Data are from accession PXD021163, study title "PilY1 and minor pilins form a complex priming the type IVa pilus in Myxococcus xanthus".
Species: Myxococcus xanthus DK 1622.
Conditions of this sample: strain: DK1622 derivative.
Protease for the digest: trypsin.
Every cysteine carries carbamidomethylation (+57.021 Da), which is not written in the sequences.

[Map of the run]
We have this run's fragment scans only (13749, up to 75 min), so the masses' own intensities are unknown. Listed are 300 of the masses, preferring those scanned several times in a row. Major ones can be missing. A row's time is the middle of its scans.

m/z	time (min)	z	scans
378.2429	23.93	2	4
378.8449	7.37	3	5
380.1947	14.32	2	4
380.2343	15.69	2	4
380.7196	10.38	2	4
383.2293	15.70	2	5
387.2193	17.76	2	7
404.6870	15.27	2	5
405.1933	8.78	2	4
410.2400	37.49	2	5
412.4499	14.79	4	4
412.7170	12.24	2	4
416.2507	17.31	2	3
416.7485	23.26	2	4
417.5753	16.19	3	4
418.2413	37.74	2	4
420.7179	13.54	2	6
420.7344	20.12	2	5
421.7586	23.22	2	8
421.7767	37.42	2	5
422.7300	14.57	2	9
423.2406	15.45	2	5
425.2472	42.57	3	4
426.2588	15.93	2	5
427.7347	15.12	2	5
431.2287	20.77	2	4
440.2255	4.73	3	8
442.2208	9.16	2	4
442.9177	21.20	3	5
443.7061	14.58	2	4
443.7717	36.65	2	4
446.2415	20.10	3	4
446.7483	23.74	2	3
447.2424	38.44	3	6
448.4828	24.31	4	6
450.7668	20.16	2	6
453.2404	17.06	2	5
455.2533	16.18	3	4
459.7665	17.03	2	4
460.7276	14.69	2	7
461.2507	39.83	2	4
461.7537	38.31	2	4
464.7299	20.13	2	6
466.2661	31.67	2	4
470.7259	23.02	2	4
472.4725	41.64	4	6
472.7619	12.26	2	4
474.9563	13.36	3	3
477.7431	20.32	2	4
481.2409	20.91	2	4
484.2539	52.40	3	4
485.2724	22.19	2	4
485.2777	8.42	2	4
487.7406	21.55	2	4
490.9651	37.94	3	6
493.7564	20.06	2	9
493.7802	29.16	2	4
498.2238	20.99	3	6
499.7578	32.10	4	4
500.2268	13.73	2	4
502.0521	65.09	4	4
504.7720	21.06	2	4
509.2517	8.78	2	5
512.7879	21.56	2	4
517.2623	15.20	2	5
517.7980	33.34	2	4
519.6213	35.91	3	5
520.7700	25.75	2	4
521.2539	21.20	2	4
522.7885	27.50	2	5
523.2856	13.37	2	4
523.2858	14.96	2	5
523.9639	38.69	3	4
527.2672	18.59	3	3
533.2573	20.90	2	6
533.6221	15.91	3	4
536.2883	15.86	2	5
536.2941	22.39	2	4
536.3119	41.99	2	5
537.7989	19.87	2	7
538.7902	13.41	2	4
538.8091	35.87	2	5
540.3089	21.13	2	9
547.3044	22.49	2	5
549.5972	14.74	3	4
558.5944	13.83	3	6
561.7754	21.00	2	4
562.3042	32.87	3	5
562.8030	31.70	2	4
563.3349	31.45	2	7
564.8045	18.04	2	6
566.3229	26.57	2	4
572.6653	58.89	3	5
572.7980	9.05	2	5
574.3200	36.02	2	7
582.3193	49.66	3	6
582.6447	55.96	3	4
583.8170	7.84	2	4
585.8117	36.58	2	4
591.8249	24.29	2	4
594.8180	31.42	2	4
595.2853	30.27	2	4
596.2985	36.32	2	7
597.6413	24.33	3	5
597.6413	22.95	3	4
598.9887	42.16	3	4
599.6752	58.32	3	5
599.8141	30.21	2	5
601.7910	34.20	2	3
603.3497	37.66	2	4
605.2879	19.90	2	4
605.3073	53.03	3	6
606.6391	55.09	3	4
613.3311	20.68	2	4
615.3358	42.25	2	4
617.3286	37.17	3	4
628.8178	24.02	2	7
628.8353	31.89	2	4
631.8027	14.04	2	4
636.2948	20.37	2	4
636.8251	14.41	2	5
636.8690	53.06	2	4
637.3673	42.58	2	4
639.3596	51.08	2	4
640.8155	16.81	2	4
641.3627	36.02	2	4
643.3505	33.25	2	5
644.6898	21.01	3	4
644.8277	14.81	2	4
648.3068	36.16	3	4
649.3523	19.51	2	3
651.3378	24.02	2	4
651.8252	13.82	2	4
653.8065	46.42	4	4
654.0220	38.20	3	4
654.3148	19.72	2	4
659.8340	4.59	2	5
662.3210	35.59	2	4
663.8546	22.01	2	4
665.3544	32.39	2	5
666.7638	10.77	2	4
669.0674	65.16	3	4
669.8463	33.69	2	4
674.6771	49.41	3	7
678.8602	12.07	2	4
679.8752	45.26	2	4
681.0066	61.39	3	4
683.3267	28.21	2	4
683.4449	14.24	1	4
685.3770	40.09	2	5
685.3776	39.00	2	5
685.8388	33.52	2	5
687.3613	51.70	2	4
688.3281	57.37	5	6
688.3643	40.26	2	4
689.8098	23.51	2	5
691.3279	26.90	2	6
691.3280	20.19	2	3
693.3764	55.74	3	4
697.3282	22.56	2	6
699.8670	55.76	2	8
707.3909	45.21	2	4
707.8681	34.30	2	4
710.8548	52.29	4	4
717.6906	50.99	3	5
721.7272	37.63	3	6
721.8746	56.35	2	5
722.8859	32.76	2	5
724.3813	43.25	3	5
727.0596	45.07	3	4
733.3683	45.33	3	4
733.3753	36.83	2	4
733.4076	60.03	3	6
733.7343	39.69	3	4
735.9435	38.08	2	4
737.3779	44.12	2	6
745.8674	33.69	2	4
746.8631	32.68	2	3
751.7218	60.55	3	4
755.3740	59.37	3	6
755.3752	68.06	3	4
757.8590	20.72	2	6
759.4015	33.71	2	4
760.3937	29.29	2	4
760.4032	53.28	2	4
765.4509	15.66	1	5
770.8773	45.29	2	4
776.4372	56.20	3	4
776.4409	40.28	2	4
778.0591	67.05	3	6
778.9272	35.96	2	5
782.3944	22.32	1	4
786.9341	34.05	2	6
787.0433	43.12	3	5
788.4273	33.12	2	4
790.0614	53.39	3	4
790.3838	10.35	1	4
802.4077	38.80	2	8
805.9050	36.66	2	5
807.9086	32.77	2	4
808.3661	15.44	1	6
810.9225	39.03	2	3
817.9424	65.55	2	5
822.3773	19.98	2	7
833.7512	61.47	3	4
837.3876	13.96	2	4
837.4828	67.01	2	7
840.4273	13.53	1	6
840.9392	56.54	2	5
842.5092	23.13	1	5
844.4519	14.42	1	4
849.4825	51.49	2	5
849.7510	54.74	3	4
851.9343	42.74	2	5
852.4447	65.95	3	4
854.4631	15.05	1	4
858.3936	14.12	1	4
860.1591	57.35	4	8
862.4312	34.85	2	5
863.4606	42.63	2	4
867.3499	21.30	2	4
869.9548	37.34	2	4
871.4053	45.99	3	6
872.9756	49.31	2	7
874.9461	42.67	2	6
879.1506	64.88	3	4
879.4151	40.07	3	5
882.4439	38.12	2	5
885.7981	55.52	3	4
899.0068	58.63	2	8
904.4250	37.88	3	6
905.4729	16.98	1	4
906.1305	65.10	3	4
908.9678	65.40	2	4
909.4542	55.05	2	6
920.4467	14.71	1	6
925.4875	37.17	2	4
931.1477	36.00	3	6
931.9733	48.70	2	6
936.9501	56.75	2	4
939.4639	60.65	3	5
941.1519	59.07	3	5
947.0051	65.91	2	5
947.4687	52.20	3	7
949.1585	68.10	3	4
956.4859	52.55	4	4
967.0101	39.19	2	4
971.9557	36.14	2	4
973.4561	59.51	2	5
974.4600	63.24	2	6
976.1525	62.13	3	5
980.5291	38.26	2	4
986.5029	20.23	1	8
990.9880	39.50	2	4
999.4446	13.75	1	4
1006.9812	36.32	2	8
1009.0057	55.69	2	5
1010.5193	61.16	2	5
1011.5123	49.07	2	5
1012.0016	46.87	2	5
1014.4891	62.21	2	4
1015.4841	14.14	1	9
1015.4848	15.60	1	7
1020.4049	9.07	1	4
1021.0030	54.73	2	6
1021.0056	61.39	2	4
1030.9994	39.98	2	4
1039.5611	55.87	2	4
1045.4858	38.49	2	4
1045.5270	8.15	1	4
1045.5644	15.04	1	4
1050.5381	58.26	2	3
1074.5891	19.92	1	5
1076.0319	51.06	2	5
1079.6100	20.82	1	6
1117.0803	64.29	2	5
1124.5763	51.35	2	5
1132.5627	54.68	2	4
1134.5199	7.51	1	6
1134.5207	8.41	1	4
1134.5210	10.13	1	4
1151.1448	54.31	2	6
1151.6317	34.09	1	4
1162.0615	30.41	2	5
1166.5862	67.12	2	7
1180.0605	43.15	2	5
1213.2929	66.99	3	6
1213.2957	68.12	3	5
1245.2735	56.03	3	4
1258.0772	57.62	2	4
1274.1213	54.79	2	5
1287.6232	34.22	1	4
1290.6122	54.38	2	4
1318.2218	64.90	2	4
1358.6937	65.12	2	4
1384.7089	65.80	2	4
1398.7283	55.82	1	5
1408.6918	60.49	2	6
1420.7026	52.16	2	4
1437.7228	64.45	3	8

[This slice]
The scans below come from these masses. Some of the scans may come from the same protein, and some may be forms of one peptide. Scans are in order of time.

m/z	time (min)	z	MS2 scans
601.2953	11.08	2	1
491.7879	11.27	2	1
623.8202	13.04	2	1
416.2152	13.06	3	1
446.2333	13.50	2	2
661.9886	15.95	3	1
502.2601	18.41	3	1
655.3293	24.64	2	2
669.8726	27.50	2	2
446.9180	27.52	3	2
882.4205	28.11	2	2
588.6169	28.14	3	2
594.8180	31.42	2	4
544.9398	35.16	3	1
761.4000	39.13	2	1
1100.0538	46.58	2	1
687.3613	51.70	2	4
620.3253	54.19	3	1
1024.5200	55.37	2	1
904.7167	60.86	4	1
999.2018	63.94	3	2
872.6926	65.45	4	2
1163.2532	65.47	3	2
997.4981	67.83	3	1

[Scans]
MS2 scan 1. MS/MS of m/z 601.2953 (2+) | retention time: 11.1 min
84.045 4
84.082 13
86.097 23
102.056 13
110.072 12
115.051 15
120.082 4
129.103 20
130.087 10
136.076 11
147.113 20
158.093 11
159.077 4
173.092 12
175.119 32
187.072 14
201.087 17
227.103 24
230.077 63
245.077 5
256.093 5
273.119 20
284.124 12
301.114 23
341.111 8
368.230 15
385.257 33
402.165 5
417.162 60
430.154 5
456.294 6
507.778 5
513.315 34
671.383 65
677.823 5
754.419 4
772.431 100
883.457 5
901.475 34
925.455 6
Assignment: GGDAETASGAPLR - 99%
Protein: Cytochrome c (MXAN_1569, Q1DC02)
Fragment assignments: y1 175.119, y3 385.257, y4 456.294, y5 513.315, y7 671.383, y8 772.431, y9 901.475, b2 115.051, b3 230.077, b4 301.114, b5 430.154, y1-NH3 158.093, y3-NH3 368.230, y8-H2O 754.419, y9-H2O 883.457, a4 273.119, a5 402.165, int AS 159.077, int TA 173.092, int DA 187.072, int AE 201.087, int DAET 417.162, imm. E-H2O 84.045, imm. L/I 86.097, imm. E 102.056

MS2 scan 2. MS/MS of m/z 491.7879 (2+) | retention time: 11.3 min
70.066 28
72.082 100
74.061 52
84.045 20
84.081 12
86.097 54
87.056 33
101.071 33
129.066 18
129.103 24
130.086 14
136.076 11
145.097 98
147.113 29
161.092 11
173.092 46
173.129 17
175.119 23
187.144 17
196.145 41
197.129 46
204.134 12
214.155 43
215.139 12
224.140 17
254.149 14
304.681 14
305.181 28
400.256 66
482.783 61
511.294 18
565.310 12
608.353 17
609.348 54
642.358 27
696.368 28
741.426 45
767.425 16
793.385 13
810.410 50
Assignment: QIVNQPGVK - 99%
Protein: Uncharacterized protein (MXAN_2674, Q1D8Y2)
Fragment assignments: y1 147.113, y4 400.256, y6 642.358, y7 741.426, y1-H2O 129.103, y1-NH3 130.086, y5-NH3 511.294, b2-H2O 224.140, b5-H2O 565.310, a1 101.071, a2 214.155, prec-H2O++ 482.783, int PGV 254.149, imm. P 70.066, imm. V 72.082, imm. Q-NH3 84.045, imm. K-NH3 84.081, imm. L/I 86.097, imm. N 87.056

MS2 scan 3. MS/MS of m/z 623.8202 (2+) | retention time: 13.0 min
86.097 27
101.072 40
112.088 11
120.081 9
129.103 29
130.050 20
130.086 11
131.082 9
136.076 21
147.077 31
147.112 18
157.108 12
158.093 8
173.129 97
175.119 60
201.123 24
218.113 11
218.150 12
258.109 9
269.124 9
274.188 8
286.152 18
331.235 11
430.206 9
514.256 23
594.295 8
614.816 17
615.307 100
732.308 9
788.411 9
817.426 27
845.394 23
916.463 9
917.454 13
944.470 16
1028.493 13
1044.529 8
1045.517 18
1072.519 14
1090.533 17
Assignment: RGSEGMGGLVQR - 99%
Protein: DAGKc domain-containing protein (MXAN_7193, Q1CWB7)
Fragment assignments: y1 175.119, y8 817.426, y11 1090.533, b4 430.206, b8 732.308, b9 845.394, b10 944.470, b11 1072.519, y1-H2O 157.108, y1-NH3 158.093, y2-NH3 286.152, a10 916.463, a11 1044.529, prec-H2O++ 614.816, prec-NH3++ 615.307, imm. L/I 86.097, imm. Q 101.072, imm. R-NH3 112.088

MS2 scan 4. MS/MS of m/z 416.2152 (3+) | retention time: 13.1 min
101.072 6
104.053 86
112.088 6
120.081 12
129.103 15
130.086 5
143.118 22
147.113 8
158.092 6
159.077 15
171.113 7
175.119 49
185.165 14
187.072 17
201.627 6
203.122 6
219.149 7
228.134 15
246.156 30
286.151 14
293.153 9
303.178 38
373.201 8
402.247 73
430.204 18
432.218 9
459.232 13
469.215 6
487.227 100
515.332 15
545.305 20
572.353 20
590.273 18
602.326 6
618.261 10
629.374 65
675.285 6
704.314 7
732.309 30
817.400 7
The same neutral mass as scan 3, in a different charge state and at about the same time. Recurring here: scan 3's b4, b8 and y1.
Assignment: RGSEGMGGLVQR - 99%
Protein: DAGKc domain-containing protein (MXAN_7193, Q1CWB7)
Fragment assignments: y1 175.119, y2 303.178, y3 402.247, y3++ 201.627, y4 515.332, y5 572.353, y6 629.374, b4 430.204, b5 487.227, b6 618.261, b7 675.285, b8 732.309, y1-NH3 158.092, y2-NH3 286.151, b5-H2O 469.215, a5 459.232, a6 590.273, a8 704.314, int GL-CO 143.118, int EG-CO 159.077, int GL 171.113, int EG 187.072, int VQ 228.134, imm. Q 101.072, imm. M 104.053, imm. R-NH3 112.088

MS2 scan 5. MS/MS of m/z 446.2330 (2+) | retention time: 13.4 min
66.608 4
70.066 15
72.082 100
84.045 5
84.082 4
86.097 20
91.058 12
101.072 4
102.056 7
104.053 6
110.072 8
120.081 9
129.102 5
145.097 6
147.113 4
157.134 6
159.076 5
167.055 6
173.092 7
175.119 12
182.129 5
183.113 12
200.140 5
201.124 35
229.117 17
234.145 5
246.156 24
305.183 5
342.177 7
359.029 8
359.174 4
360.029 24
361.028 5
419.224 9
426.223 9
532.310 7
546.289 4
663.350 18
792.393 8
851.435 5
Assignment: VEMLNASK - 99%
Protein: Type VI secretion protein (MXAN_4808, Q1D304)
Fragment assignments: y1 147.113, y2 234.145, y3 305.183, y4 419.224, y5 532.310, y6 663.350, y7 792.393, b2 229.117, y1-H2O 129.102, a2 201.124, int AS 159.076, int MLN 359.174, imm. V 72.082, imm. E-H2O 84.045, imm. K-NH3 84.082, imm. L/I 86.097, imm. E 102.056, imm. M 104.053

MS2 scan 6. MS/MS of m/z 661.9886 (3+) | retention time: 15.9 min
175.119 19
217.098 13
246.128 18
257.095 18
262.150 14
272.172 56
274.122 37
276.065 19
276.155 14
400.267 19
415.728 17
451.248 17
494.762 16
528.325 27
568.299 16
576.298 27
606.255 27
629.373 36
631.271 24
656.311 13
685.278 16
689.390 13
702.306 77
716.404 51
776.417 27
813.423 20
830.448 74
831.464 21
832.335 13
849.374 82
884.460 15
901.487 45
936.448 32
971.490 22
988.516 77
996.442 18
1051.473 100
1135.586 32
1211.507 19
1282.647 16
Assignment: KDSDNAAFFSANSTQKPR - 99%
Protein: Type VI secretion protein (MXAN_4808, Q1D304)
Fragment assignments: y1 175.119, y2 272.172, y3 400.267, y4 528.325, y5 629.373, y6 716.404, y7 830.448, y7++ 415.728, y8 901.487, y8++ 451.248, y9 988.516, y9++ 494.762, y10 1135.586, y10++ 568.299, y11 1282.647, b6 631.271, b7 702.306, b8 849.374, b9 996.442, y7-NH3 813.423, y8-NH3 884.460, y9-NH3 971.490, b7-NH3 685.278, prec-NH3+++ 656.311
Probably co-isolated: LCDCSINSVEK (2+), giving b2 274.122, y2 276.155, y5 576.298, y7 776.417, y8 936.448, y9 1051.473, y10 1211.507

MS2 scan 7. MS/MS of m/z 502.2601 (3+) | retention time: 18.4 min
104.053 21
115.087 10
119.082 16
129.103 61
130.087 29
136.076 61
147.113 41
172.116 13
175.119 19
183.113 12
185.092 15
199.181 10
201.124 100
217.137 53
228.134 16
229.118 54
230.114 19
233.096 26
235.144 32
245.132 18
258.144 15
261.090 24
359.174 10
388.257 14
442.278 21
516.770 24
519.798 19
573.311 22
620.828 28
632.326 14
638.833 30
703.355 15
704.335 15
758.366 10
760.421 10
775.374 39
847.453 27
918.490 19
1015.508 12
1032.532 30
Compared with scan 5, this peptide measures about 613.31 Da heavier. Recurring here: scan 5's b2 and y1. Shifted by that mass: that scan's y2 to 847.453 (y7 here), y3 to 918.490 (y8 here), y4 to 1032.532 (y9 here).
Assignment: VEMLNASKEDLQK - 99%
Protein: Type VI secretion protein (MXAN_4808, Q1D304)
Fragment assignments: y1 147.113, y3 388.257, y5 632.326, y6 760.421, y7 847.453, y8 918.490, y9 1032.532, y9++ 516.770, y10++ 573.311, y11++ 638.833, y12++ 703.355, b2 229.118, y1-H2O 129.103, y1-NH3 130.087, y2-NH3 258.144, y9-NH3 1015.508, a2 201.124, int ML-CO 217.137, int LN 228.134, int EM-CO 233.096, int ML 245.132, int EM 261.090, int MLN 359.174, imm. M 104.053

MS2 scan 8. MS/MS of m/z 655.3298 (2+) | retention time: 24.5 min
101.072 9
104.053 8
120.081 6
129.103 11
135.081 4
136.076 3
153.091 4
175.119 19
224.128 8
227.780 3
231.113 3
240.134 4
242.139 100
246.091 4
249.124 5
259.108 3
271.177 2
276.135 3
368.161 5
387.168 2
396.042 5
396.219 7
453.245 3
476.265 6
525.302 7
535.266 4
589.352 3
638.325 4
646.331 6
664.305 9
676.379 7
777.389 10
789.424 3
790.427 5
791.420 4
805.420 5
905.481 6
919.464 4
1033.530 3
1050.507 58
Assignment: EFQKLESSWR - 99%
Protein: Type VI secretion protein (MXAN_4808, Q1D304)
Fragment assignments: y1 175.119, y4 535.266, y5 664.305, y6 777.389, y7 905.481, y7++ 453.245, b2-H2O 259.108, b3-H2O 387.168, a2 249.124, prec-H2O++ 646.331, imm. Q 101.072, imm. F 120.081

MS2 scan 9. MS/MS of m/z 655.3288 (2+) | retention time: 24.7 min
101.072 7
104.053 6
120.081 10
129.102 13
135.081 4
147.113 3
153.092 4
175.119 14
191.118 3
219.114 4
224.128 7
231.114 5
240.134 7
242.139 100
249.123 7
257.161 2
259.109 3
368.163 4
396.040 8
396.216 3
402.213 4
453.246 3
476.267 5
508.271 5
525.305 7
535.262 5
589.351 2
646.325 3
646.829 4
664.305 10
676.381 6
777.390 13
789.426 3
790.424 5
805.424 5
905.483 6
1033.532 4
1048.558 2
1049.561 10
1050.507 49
The same precursor as scan 8 and at about the same time. The peaks in common include that scan's y1, y4, y5, y6, y7 and y7++.
Assignment: EFQKLESSWR - 99%
Protein: Type VI secretion protein (MXAN_4808, Q1D304)
Fragment assignments: y1 175.119, y4 535.262, y5 664.305, y6 777.390, y7 905.483, y7++ 453.246, y8-H2O++ 508.271, b2-H2O 259.109, a2 249.123, prec-H2O++ 646.325, imm. Q 101.072, imm. F 120.081, prec-H2O++ isotope 646.829

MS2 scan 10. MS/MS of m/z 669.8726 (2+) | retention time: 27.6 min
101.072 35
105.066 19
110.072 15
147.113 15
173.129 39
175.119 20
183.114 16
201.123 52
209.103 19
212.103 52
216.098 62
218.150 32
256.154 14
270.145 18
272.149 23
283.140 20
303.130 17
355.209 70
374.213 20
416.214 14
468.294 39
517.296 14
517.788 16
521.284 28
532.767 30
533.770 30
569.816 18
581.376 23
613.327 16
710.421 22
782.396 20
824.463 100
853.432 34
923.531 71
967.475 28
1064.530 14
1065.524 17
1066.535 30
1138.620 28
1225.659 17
Assignment: LSSQVNEILHAK - 99%
Protein: Type VI secretion protein (MXAN_4808, Q1D304)
Fragment assignments: y1 147.113, y2 218.150, y3 355.209, y4 468.294, y5 581.376, y6 710.421, y7 824.463, y8 923.531, y10 1138.620, y10++ 569.816, y11 1225.659, y11++ 613.327, b2 201.123, b4 416.214, y9-H2O++ 517.296, y9-NH3++ 517.788, b2-H2O 183.114, b3-H2O 270.145, a2 173.129, int HA 209.103, int SQ 216.098, int SSQ 303.130, imm. Q 101.072, imm. H 110.072

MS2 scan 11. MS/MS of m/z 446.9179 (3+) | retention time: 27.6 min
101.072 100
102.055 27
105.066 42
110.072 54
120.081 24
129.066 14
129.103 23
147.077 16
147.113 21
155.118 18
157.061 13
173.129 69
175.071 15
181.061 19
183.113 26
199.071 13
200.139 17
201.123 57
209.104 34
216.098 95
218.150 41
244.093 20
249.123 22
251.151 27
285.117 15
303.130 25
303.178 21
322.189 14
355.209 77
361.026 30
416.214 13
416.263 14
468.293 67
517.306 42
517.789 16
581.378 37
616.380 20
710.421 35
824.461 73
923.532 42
The same neutral mass as scan 10, at another charge and at about the same time. The peaks in common include that scan's y1, y2, y3, y4, y5, y6, y7 and y8.
Assignment: LSSQVNEILHAK - 99%
Protein: Type VI secretion protein (MXAN_4808, Q1D304)
Fragment assignments: y1 147.113, y2 218.150, y3 355.209, y4 468.293, y5 581.378, y6 710.421, y7 824.461, y8 923.532, b2 201.123, b4 416.214, y1-H2O 129.103, y2-H2O 200.139, y9-NH3++ 517.789, b2-H2O 183.113, a2 173.129, int SS-CO 147.077, int SS-H2O 157.061, int SS 175.071, int HA 209.104, int SQ 216.098, int NE 244.093, int LH 251.151, int SSQ-H2O 285.117, int SSQ 303.130, int LHA 322.189, imm. Q 101.072, imm. E 102.055, imm. H 110.072

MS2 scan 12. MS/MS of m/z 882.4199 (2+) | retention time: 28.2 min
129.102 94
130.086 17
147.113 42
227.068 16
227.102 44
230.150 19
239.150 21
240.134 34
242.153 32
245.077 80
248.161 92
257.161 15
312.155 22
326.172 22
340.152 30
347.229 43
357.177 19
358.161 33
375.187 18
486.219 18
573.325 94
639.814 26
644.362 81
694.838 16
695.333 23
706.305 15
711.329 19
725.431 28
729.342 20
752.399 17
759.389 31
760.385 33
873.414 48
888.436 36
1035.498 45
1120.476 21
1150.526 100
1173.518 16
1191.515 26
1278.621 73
Assignment: EDLQKDFEDAPEVTK - 99%
Protein: Type VI secretion protein (MXAN_4808, Q1D304)
Fragment assignments: y1 147.113, y2 248.161, y3 347.229, y5 573.325, y6 644.362, y7 759.389, y8 888.436, y9 1035.498, y10 1150.526, y11 1278.621, y11++ 639.814, y13++ 760.385, b2 245.077, b3 358.161, b4 486.219, b6 729.342, b9 1120.476, b10 1191.515, y1-H2O 129.102, y1-NH3 130.086, y2-H2O 230.150, y12-H2O++ 694.838, y12-NH3++ 695.333, b2-H2O 227.068, b3-H2O 340.152, b6-H2O 711.329, prec-H2O++ 873.414, int PE 227.102, int QK 257.161, int PEV 326.172, int DLQ 357.177

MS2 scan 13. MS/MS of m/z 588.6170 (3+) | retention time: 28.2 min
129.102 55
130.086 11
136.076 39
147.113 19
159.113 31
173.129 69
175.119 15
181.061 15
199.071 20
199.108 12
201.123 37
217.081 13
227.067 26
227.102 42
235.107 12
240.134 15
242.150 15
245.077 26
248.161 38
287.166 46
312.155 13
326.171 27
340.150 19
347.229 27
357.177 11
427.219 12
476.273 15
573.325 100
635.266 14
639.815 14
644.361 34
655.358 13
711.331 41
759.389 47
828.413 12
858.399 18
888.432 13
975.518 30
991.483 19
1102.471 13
The same neutral mass as scan 12, at another charge and at about the same time. Recurring here: scan 12's y1, y2, y3, y5, y6, y7, y8 and y11++.
Assignment: EDLQKDFEDAPEVTK - 99%
Protein: Type VI secretion protein (MXAN_4808, Q1D304)
Fragment assignments: y1 147.113, y2 248.161, y3 347.229, y4 476.273, y5 573.325, y5++ 287.166, y6 644.361, y7 759.389, y8 888.432, y11++ 639.815, b2 245.077, y1-H2O 129.102, y1-NH3 130.086, b2-H2O 227.067, b3-H2O 340.150, b6-H2O 711.331, b7-H2O 858.399, b9-H2O 1102.471, a2 217.081, int VT-CO 173.129, int PE-CO 199.108, int VT 201.123, int PE 227.102, int LQ 242.150, int PEV 326.171, int DLQ 357.177, int PEVT 427.219

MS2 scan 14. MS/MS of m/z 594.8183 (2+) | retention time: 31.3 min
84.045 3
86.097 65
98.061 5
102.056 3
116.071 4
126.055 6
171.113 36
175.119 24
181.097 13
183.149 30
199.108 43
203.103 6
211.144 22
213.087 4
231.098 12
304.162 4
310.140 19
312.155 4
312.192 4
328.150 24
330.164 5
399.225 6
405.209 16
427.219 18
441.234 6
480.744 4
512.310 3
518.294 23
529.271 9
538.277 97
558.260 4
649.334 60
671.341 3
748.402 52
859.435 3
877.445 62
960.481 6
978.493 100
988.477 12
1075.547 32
Assignment: IPTEVMLTER - 99%
Protein: Type VI secretion protein (MXAN_4808, Q1D304)
Fragment assignments: y1 175.119, y2 304.162, y3 405.209, y4 518.294, y5 649.334, y6 748.402, y7 877.445, y8 978.493, y9 1075.547, y9++ 538.277, b2 211.144, b3 312.192, b4 441.234, b6 671.341, y7-H2O 859.435, y8-H2O 960.481, y8-H2O++ 480.744, y9-H2O++ 529.271, a2 183.149, int PT-CO 171.113, int PT-H2O 181.097, int PT 199.108, int TE-CO 203.103, int TE-H2O 213.087, int TE 231.098, int PTE-H2O 310.140, int TEV-H2O 312.155, int PTE 328.150, int TEV 330.164, int PTEV 427.219, int PTEVM 558.260, imm. E-H2O 84.045, imm. L/I 86.097, imm. E 102.056

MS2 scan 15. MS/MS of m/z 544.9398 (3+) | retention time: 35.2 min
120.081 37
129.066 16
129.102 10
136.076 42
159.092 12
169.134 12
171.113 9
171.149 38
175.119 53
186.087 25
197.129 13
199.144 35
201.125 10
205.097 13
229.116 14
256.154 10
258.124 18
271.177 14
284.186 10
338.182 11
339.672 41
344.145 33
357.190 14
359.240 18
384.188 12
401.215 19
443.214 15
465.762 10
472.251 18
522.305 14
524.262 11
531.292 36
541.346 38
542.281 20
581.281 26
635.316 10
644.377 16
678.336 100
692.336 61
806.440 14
Assignment: VVVEDVEGQPGWYR - 99%
Protein: Type VI secretion protein (MXAN_4808, Q1D304)
Fragment assignments: y1 175.119, y2 338.182, y3 524.262, y4 581.281, y5 678.336, y5++ 339.672, b2 199.144, b5 542.281, a2 171.149, int GQ 186.087, int VE-CO 201.125, int VE 229.116, int VED 344.145, int VVED 443.214, imm. Y 136.076, imm. W 159.092

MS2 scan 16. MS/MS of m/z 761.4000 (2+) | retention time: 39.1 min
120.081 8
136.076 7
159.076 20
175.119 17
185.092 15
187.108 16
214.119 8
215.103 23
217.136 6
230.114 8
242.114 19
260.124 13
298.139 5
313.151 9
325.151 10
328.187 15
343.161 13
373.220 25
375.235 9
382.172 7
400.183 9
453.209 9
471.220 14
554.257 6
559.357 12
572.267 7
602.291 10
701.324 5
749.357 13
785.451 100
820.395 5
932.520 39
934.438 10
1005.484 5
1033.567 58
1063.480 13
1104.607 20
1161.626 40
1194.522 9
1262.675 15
Assignment: TGTTGATFPEALTVR - 99%
Protein: Lipoprotein (MXAN_3971, Q1D5C2)
Fragment assignments: y1 175.119, y3 375.235, y5 559.357, y7 785.451, y8 932.520, y9 1033.567, y10 1104.607, y11 1161.626, y12 1262.675, b2 159.076, b3 260.124, b3-H2O 242.114, b4-H2O 343.161, b5-H2O 400.183, b6-H2O 471.220, b7-H2O 572.267, int TGA 230.114, int PEA 298.139, imm. F 120.081
Probably co-isolated: DVLMENAFGGDPTR (2+), giving b2 215.103, b3 328.187, y3 373.220, y6 602.291, y7 749.357, y8 820.395, y9 934.438, y10 1063.480, y11 1194.522

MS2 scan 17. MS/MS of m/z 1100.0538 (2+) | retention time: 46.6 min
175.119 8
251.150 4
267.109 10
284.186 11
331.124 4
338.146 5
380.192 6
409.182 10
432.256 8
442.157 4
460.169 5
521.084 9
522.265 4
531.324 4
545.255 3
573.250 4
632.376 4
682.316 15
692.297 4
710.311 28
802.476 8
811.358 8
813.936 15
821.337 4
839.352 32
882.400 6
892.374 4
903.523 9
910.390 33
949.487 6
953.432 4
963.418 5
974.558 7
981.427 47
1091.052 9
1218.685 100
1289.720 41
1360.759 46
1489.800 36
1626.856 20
Assignment: GSADELHEAAPFATGLTVGSLR - 99%
Protein: Encapsulin nanocompartment cargo protein EncD (encD, Q1D9P3)
Fragment assignments: y1 175.119, y4 432.256, y5 531.324, y6 632.376, y8 802.476, y9 903.523, y10 974.558, y12 1218.685, y13 1289.720, y14 1360.759, y15 1489.800, y16 1626.856, y16++ 813.936, b4 331.124, b5 460.169, b6 573.250, b7 710.311, b8 839.352, b9 910.390, b10 981.427, b5-H2O 442.157, b7-H2O 692.297, b8-H2O 821.337, b9-H2O 892.374, b10-H2O 963.418, a6 545.255, a7 682.316, a8 811.358, a9 882.400, a10 953.432, prec-H2O++ 1091.052, int LH 251.150, int HE 267.109, int HEA 338.146, int ELH 380.192, int HEAA 409.182

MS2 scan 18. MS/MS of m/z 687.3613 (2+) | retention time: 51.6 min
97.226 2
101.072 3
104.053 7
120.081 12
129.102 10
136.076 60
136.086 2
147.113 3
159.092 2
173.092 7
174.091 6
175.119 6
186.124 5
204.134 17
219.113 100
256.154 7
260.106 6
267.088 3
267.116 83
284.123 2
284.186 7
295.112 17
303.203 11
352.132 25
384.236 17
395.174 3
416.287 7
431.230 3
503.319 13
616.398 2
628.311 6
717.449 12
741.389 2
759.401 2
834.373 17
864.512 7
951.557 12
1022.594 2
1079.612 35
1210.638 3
Assignment: YMGASFTLSLVGK - 99%
Protein: Type VI secretion protein (MXAN_4808, Q1D304)
Fragment assignments: y1 147.113, y2 204.134, y3 303.203, y4 416.287, y5 503.319, y6 616.398, y7 717.449, y8 864.512, y9 951.557, y10 1022.594, y11 1079.612, y12 1210.638, b2 295.112, b3 352.132, y1-H2O 129.102, y2-H2O 186.124, a2 267.116, int MGA 260.106, imm. M 104.053, imm. F 120.081, imm. Y 136.076

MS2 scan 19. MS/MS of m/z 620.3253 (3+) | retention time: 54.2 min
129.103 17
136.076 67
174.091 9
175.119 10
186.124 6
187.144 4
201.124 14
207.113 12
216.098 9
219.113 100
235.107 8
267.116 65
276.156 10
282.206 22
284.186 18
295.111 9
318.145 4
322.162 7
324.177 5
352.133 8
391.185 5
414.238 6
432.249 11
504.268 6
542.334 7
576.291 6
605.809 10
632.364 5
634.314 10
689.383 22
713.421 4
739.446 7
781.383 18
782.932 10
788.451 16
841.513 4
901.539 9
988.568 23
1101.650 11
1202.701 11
Compared with scan 18, the neutral mass is about 485.25 Da heavier. Recurring here: scan 18's b2 and b3. Moved by the same mass: scan 18's y1 to 632.364 (y5 here), y2 to 689.383 (y6 here), y3 to 788.451 (y7 here), y4 to 901.539 (y8 here), y5 to 988.568 (y9 here).
Assignment: YMGASFTLSLVGKLDKE - 99%
Protein: Type VI secretion protein (MXAN_4808, Q1D304)
Fragment assignments: y2 276.156, y3 391.185, y4 504.268, y5 632.364, y6 689.383, y7 788.451, y8 901.539, y9 988.568, y10 1101.650, y11 1202.701, y15++ 782.932, b2 295.111, b3 352.133, a2 267.116, int GK 186.124, int LS 201.124, int SF-CO 207.113, int GAS 216.098, int SF 235.107, int GKLD 414.238, imm. Y 136.076

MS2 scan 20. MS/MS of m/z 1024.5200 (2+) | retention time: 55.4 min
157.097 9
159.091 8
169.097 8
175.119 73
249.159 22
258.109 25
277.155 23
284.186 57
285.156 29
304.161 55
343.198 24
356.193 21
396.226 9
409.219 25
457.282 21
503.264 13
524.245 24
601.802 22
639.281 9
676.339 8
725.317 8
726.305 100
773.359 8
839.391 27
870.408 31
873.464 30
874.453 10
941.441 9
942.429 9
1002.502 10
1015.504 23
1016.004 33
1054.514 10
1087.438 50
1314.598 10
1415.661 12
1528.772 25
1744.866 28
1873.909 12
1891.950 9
Assignment: GVQAFITEMLAPNRSEER - 99%
Protein: Type VI secretion protein (MXAN_4808, Q1D304)
Fragment assignments: y1 175.119, y2 304.161, y5 676.339, y10++ 601.802, y16 1891.950, b2 157.097, b3 285.156, b4 356.193, b5 503.264, b16 1744.866, b17 1873.909, y6-NH3 773.359, y7-NH3 870.408, y8-NH3 941.441, y9-NH3 1054.514, y11-NH3 1314.598, y12-NH3 1415.661, prec-H2O++ 1015.504, prec-NH3++ 1016.004, int AP 169.097, int LAPN 396.226

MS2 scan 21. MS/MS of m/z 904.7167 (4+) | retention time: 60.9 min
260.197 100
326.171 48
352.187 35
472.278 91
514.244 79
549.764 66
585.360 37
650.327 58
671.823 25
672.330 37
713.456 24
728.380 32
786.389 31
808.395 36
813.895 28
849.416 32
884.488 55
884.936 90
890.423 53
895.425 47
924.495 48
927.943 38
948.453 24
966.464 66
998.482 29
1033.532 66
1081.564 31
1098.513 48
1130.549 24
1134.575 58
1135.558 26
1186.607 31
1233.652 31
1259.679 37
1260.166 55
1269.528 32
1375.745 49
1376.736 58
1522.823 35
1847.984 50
Assignment: KCASVAAMAHAPFIGNAAPEVFGEESFLKLPDLK - 90%
Protein: Type VI secretion protein (MXAN_4808, Q1D304)
Fragment assignments: y2 260.197, y4 472.278, y5 585.360, y6 713.456, y12 1375.745, y13 1522.823, y16 1847.984, y16++ 924.495, b9 890.423, b10++ 514.244, b11 1098.513, b11++ 549.764, b13++ 671.823, b16++ 813.895, b17++ 849.416, b18++ 884.936, int PEV 326.171, b13++ isotope 672.330

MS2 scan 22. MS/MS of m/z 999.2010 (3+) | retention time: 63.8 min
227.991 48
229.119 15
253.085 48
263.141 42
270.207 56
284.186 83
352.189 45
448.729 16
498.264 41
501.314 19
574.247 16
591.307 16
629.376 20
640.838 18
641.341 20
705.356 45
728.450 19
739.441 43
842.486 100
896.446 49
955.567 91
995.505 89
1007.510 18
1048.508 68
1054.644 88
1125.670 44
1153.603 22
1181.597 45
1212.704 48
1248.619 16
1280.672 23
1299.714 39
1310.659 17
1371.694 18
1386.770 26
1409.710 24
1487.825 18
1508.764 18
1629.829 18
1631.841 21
Assignment: LREEAPAEVWVEVTSSSAVLNVQGGLVR - 99%
Protein: Lipoprotein (MXAN_3971, Q1D5C2)
Fragment assignments: y5 501.314, y6 629.376, y7 728.450, y8 842.486, y9 955.567, y10 1054.644, y11 1125.670, y12 1212.704, y13 1299.714, y14 1386.770, y15 1487.825, b8 896.446, b8++ 448.729, b9 995.505, b9++ 498.264, b10 1181.597, b10++ 591.307, b11 1280.672, b11++ 640.838, b12 1409.710, b12++ 705.356, b13 1508.764, a10 1153.603, int EV 229.119, b11++ isotope 641.341

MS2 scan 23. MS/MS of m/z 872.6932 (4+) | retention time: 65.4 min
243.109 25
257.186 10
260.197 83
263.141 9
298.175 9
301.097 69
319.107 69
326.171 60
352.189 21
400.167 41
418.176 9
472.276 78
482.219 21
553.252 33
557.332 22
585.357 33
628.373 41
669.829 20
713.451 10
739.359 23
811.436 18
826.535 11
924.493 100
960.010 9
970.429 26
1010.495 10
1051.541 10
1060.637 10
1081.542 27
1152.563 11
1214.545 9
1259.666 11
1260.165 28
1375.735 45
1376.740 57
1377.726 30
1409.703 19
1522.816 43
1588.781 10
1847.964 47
Relative to scan 21, the neutral mass is about 128.09 Da lighter. Shared peaks include that scan's y2, y4, y5, y6, y12, y13, y16 and y16++. Moved by the same mass: that scan's b11 to 970.429 (b10 here).
Assignment: CASVAAMAHAPFIGNAAPEVFGEESFLKLPDLK - 90%
Protein: Type VI secretion protein (MXAN_4808, Q1D304)
Fragment assignments: y2 260.197, y4 472.276, y5 585.357, y6 713.451, y7 826.535, y9 1060.637, y12 1375.735, y13 1522.816, y14++ 811.436, y16 1847.964, y16++ 924.493, y17++ 960.010, y23++ 1259.666, b3 319.107, b4 418.176, b10 970.429, b12 1214.545, b3-H2O 301.097, b4-H2O 400.167, int GNA 243.109, int PEV 326.171, y23++ isotope 1260.165, y12 isotope 1376.740

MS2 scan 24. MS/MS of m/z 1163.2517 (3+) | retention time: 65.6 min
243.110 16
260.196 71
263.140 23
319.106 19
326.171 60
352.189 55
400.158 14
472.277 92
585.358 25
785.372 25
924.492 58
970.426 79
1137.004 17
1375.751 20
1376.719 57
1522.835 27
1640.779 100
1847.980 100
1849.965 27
The same neutral mass as scan 23, at another charge and at about the same time. Recurring here: scan 23's b10, y2, y4, y5, y12, y13, y16 and y16++.
Assignment: CASVAAMAHAPFIGNAAPEVFGEESFLKLPDLK - 90%
Protein: Type VI secretion protein (MXAN_4808, Q1D304)
Fragment assignments: y2 260.196, y4 472.277, y5 585.358, y12 1375.751, y13 1522.835, y16 1847.980, y16++ 924.492, b3 319.106, b10 970.426, b16++ 785.372, b17 1640.779, b4-H2O 400.158, int GNA 243.110, int PEV 326.171

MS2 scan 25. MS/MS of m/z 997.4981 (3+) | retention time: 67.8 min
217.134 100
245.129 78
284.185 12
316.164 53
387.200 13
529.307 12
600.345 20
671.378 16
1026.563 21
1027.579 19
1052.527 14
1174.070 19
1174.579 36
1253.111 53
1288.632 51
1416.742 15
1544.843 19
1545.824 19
Assignment: VAPFAGTGWDAEMIQDFKNQLAASGPLR - 90%
Protein: DAGKc domain-containing protein (MXAN_7193, Q1CWB7)
Fragment assignments: y5 529.307, y6 600.345, y7 671.378, y10 1026.563, y13 1416.742, y14 1544.843, y19++ 1052.527, y21++ 1174.070, y23++ 1253.111, y24++ 1288.632, int PF-CO 217.134, int PF 245.129, int APF 316.164, int APFA 387.200, y21++ isotope 1174.579

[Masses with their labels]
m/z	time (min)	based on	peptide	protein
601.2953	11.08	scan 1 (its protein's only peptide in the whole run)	GGDAETASGAPLR	Cytochrome c (Q1DC02) (rests on one peptide)
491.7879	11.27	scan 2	QIVNQPGVK	Uncharacterized protein (Q1D8Y2)
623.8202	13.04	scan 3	RGSEGMGGLVQR	DAGKc domain-containing protein (Q1CWB7)
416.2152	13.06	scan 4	RGSEGMGGLVQR	DAGKc domain-containing protein (Q1CWB7)
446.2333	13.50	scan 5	VEMLNASK	Type VI secretion protein (Q1D304)
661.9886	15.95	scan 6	KDSDNAAFFSANSTQKPR	Type VI secretion protein (Q1D304)
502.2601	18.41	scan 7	VEMLNASKEDLQK	Type VI secretion protein (Q1D304)
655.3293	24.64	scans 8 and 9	EFQKLESSWR	Type VI secretion protein (Q1D304)
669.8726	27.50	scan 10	LSSQVNEILHAK	Type VI secretion protein (Q1D304)
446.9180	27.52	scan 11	LSSQVNEILHAK	Type VI secretion protein (Q1D304)
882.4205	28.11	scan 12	EDLQKDFEDAPEVTK	Type VI secretion protein (Q1D304)
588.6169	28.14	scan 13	EDLQKDFEDAPEVTK	Type VI secretion protein (Q1D304)
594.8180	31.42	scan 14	IPTEVMLTER	Type VI secretion protein (Q1D304)
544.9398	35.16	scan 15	VVVEDVEGQPGWYR	Type VI secretion protein (Q1D304)
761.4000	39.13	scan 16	TGTTGATFPEALTVR	Lipoprotein (Q1D5C2)
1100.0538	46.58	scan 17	GSADELHEAAPFATGLTVGSLR	encD
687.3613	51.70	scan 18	YMGASFTLSLVGK	Type VI secretion protein (Q1D304)
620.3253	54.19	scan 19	YMGASFTLSLVGKLDKE	Type VI secretion protein (Q1D304)
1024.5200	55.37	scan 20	GVQAFITEMLAPNRSEER	Type VI secretion protein (Q1D304)
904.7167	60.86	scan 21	KCASVAAMAHAPFIGNAAPEVFGEESFLKLPDLK	Type VI secretion protein (Q1D304)
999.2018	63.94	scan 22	LREEAPAEVWVEVTSSSAVLNVQGGLVR	Lipoprotein (Q1D5C2)
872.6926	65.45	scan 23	CASVAAMAHAPFIGNAAPEVFGEESFLKLPDLK	Type VI secretion protein (Q1D304)
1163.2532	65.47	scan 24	CASVAAMAHAPFIGNAAPEVFGEESFLKLPDLK	Type VI secretion protein (Q1D304)
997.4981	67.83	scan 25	VAPFAGTGWDAEMIQDFKNQLAASGPLR	DAGKc domain-containing protein (Q1CWB7)

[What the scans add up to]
- Scans 3, 4 and 25: 2 peptides of DAGKc domain-containing protein (MXAN_7193, Q1CWB7). These scans cover residues 21-32 and 139-166 of its 342 residues.
- Scans 5, 6, 7, 8, 9, 10, 11, 12, 13, 14, 15, 18, 19, 20, 21, 23 and 24: 13 peptides of Type VI secretion protein (MXAN_4808, Q1D304). These scans cover residues 44-61, 78-99, 116-138, 179-212, 327-336, 353-370, 454-467 and 478-494 of its 494 residues.
- Scans 16 and 22: 2 peptides of Lipoprotein (MXAN_3971, Q1D5C2). These scans cover residues 184-226 of its 568 residues.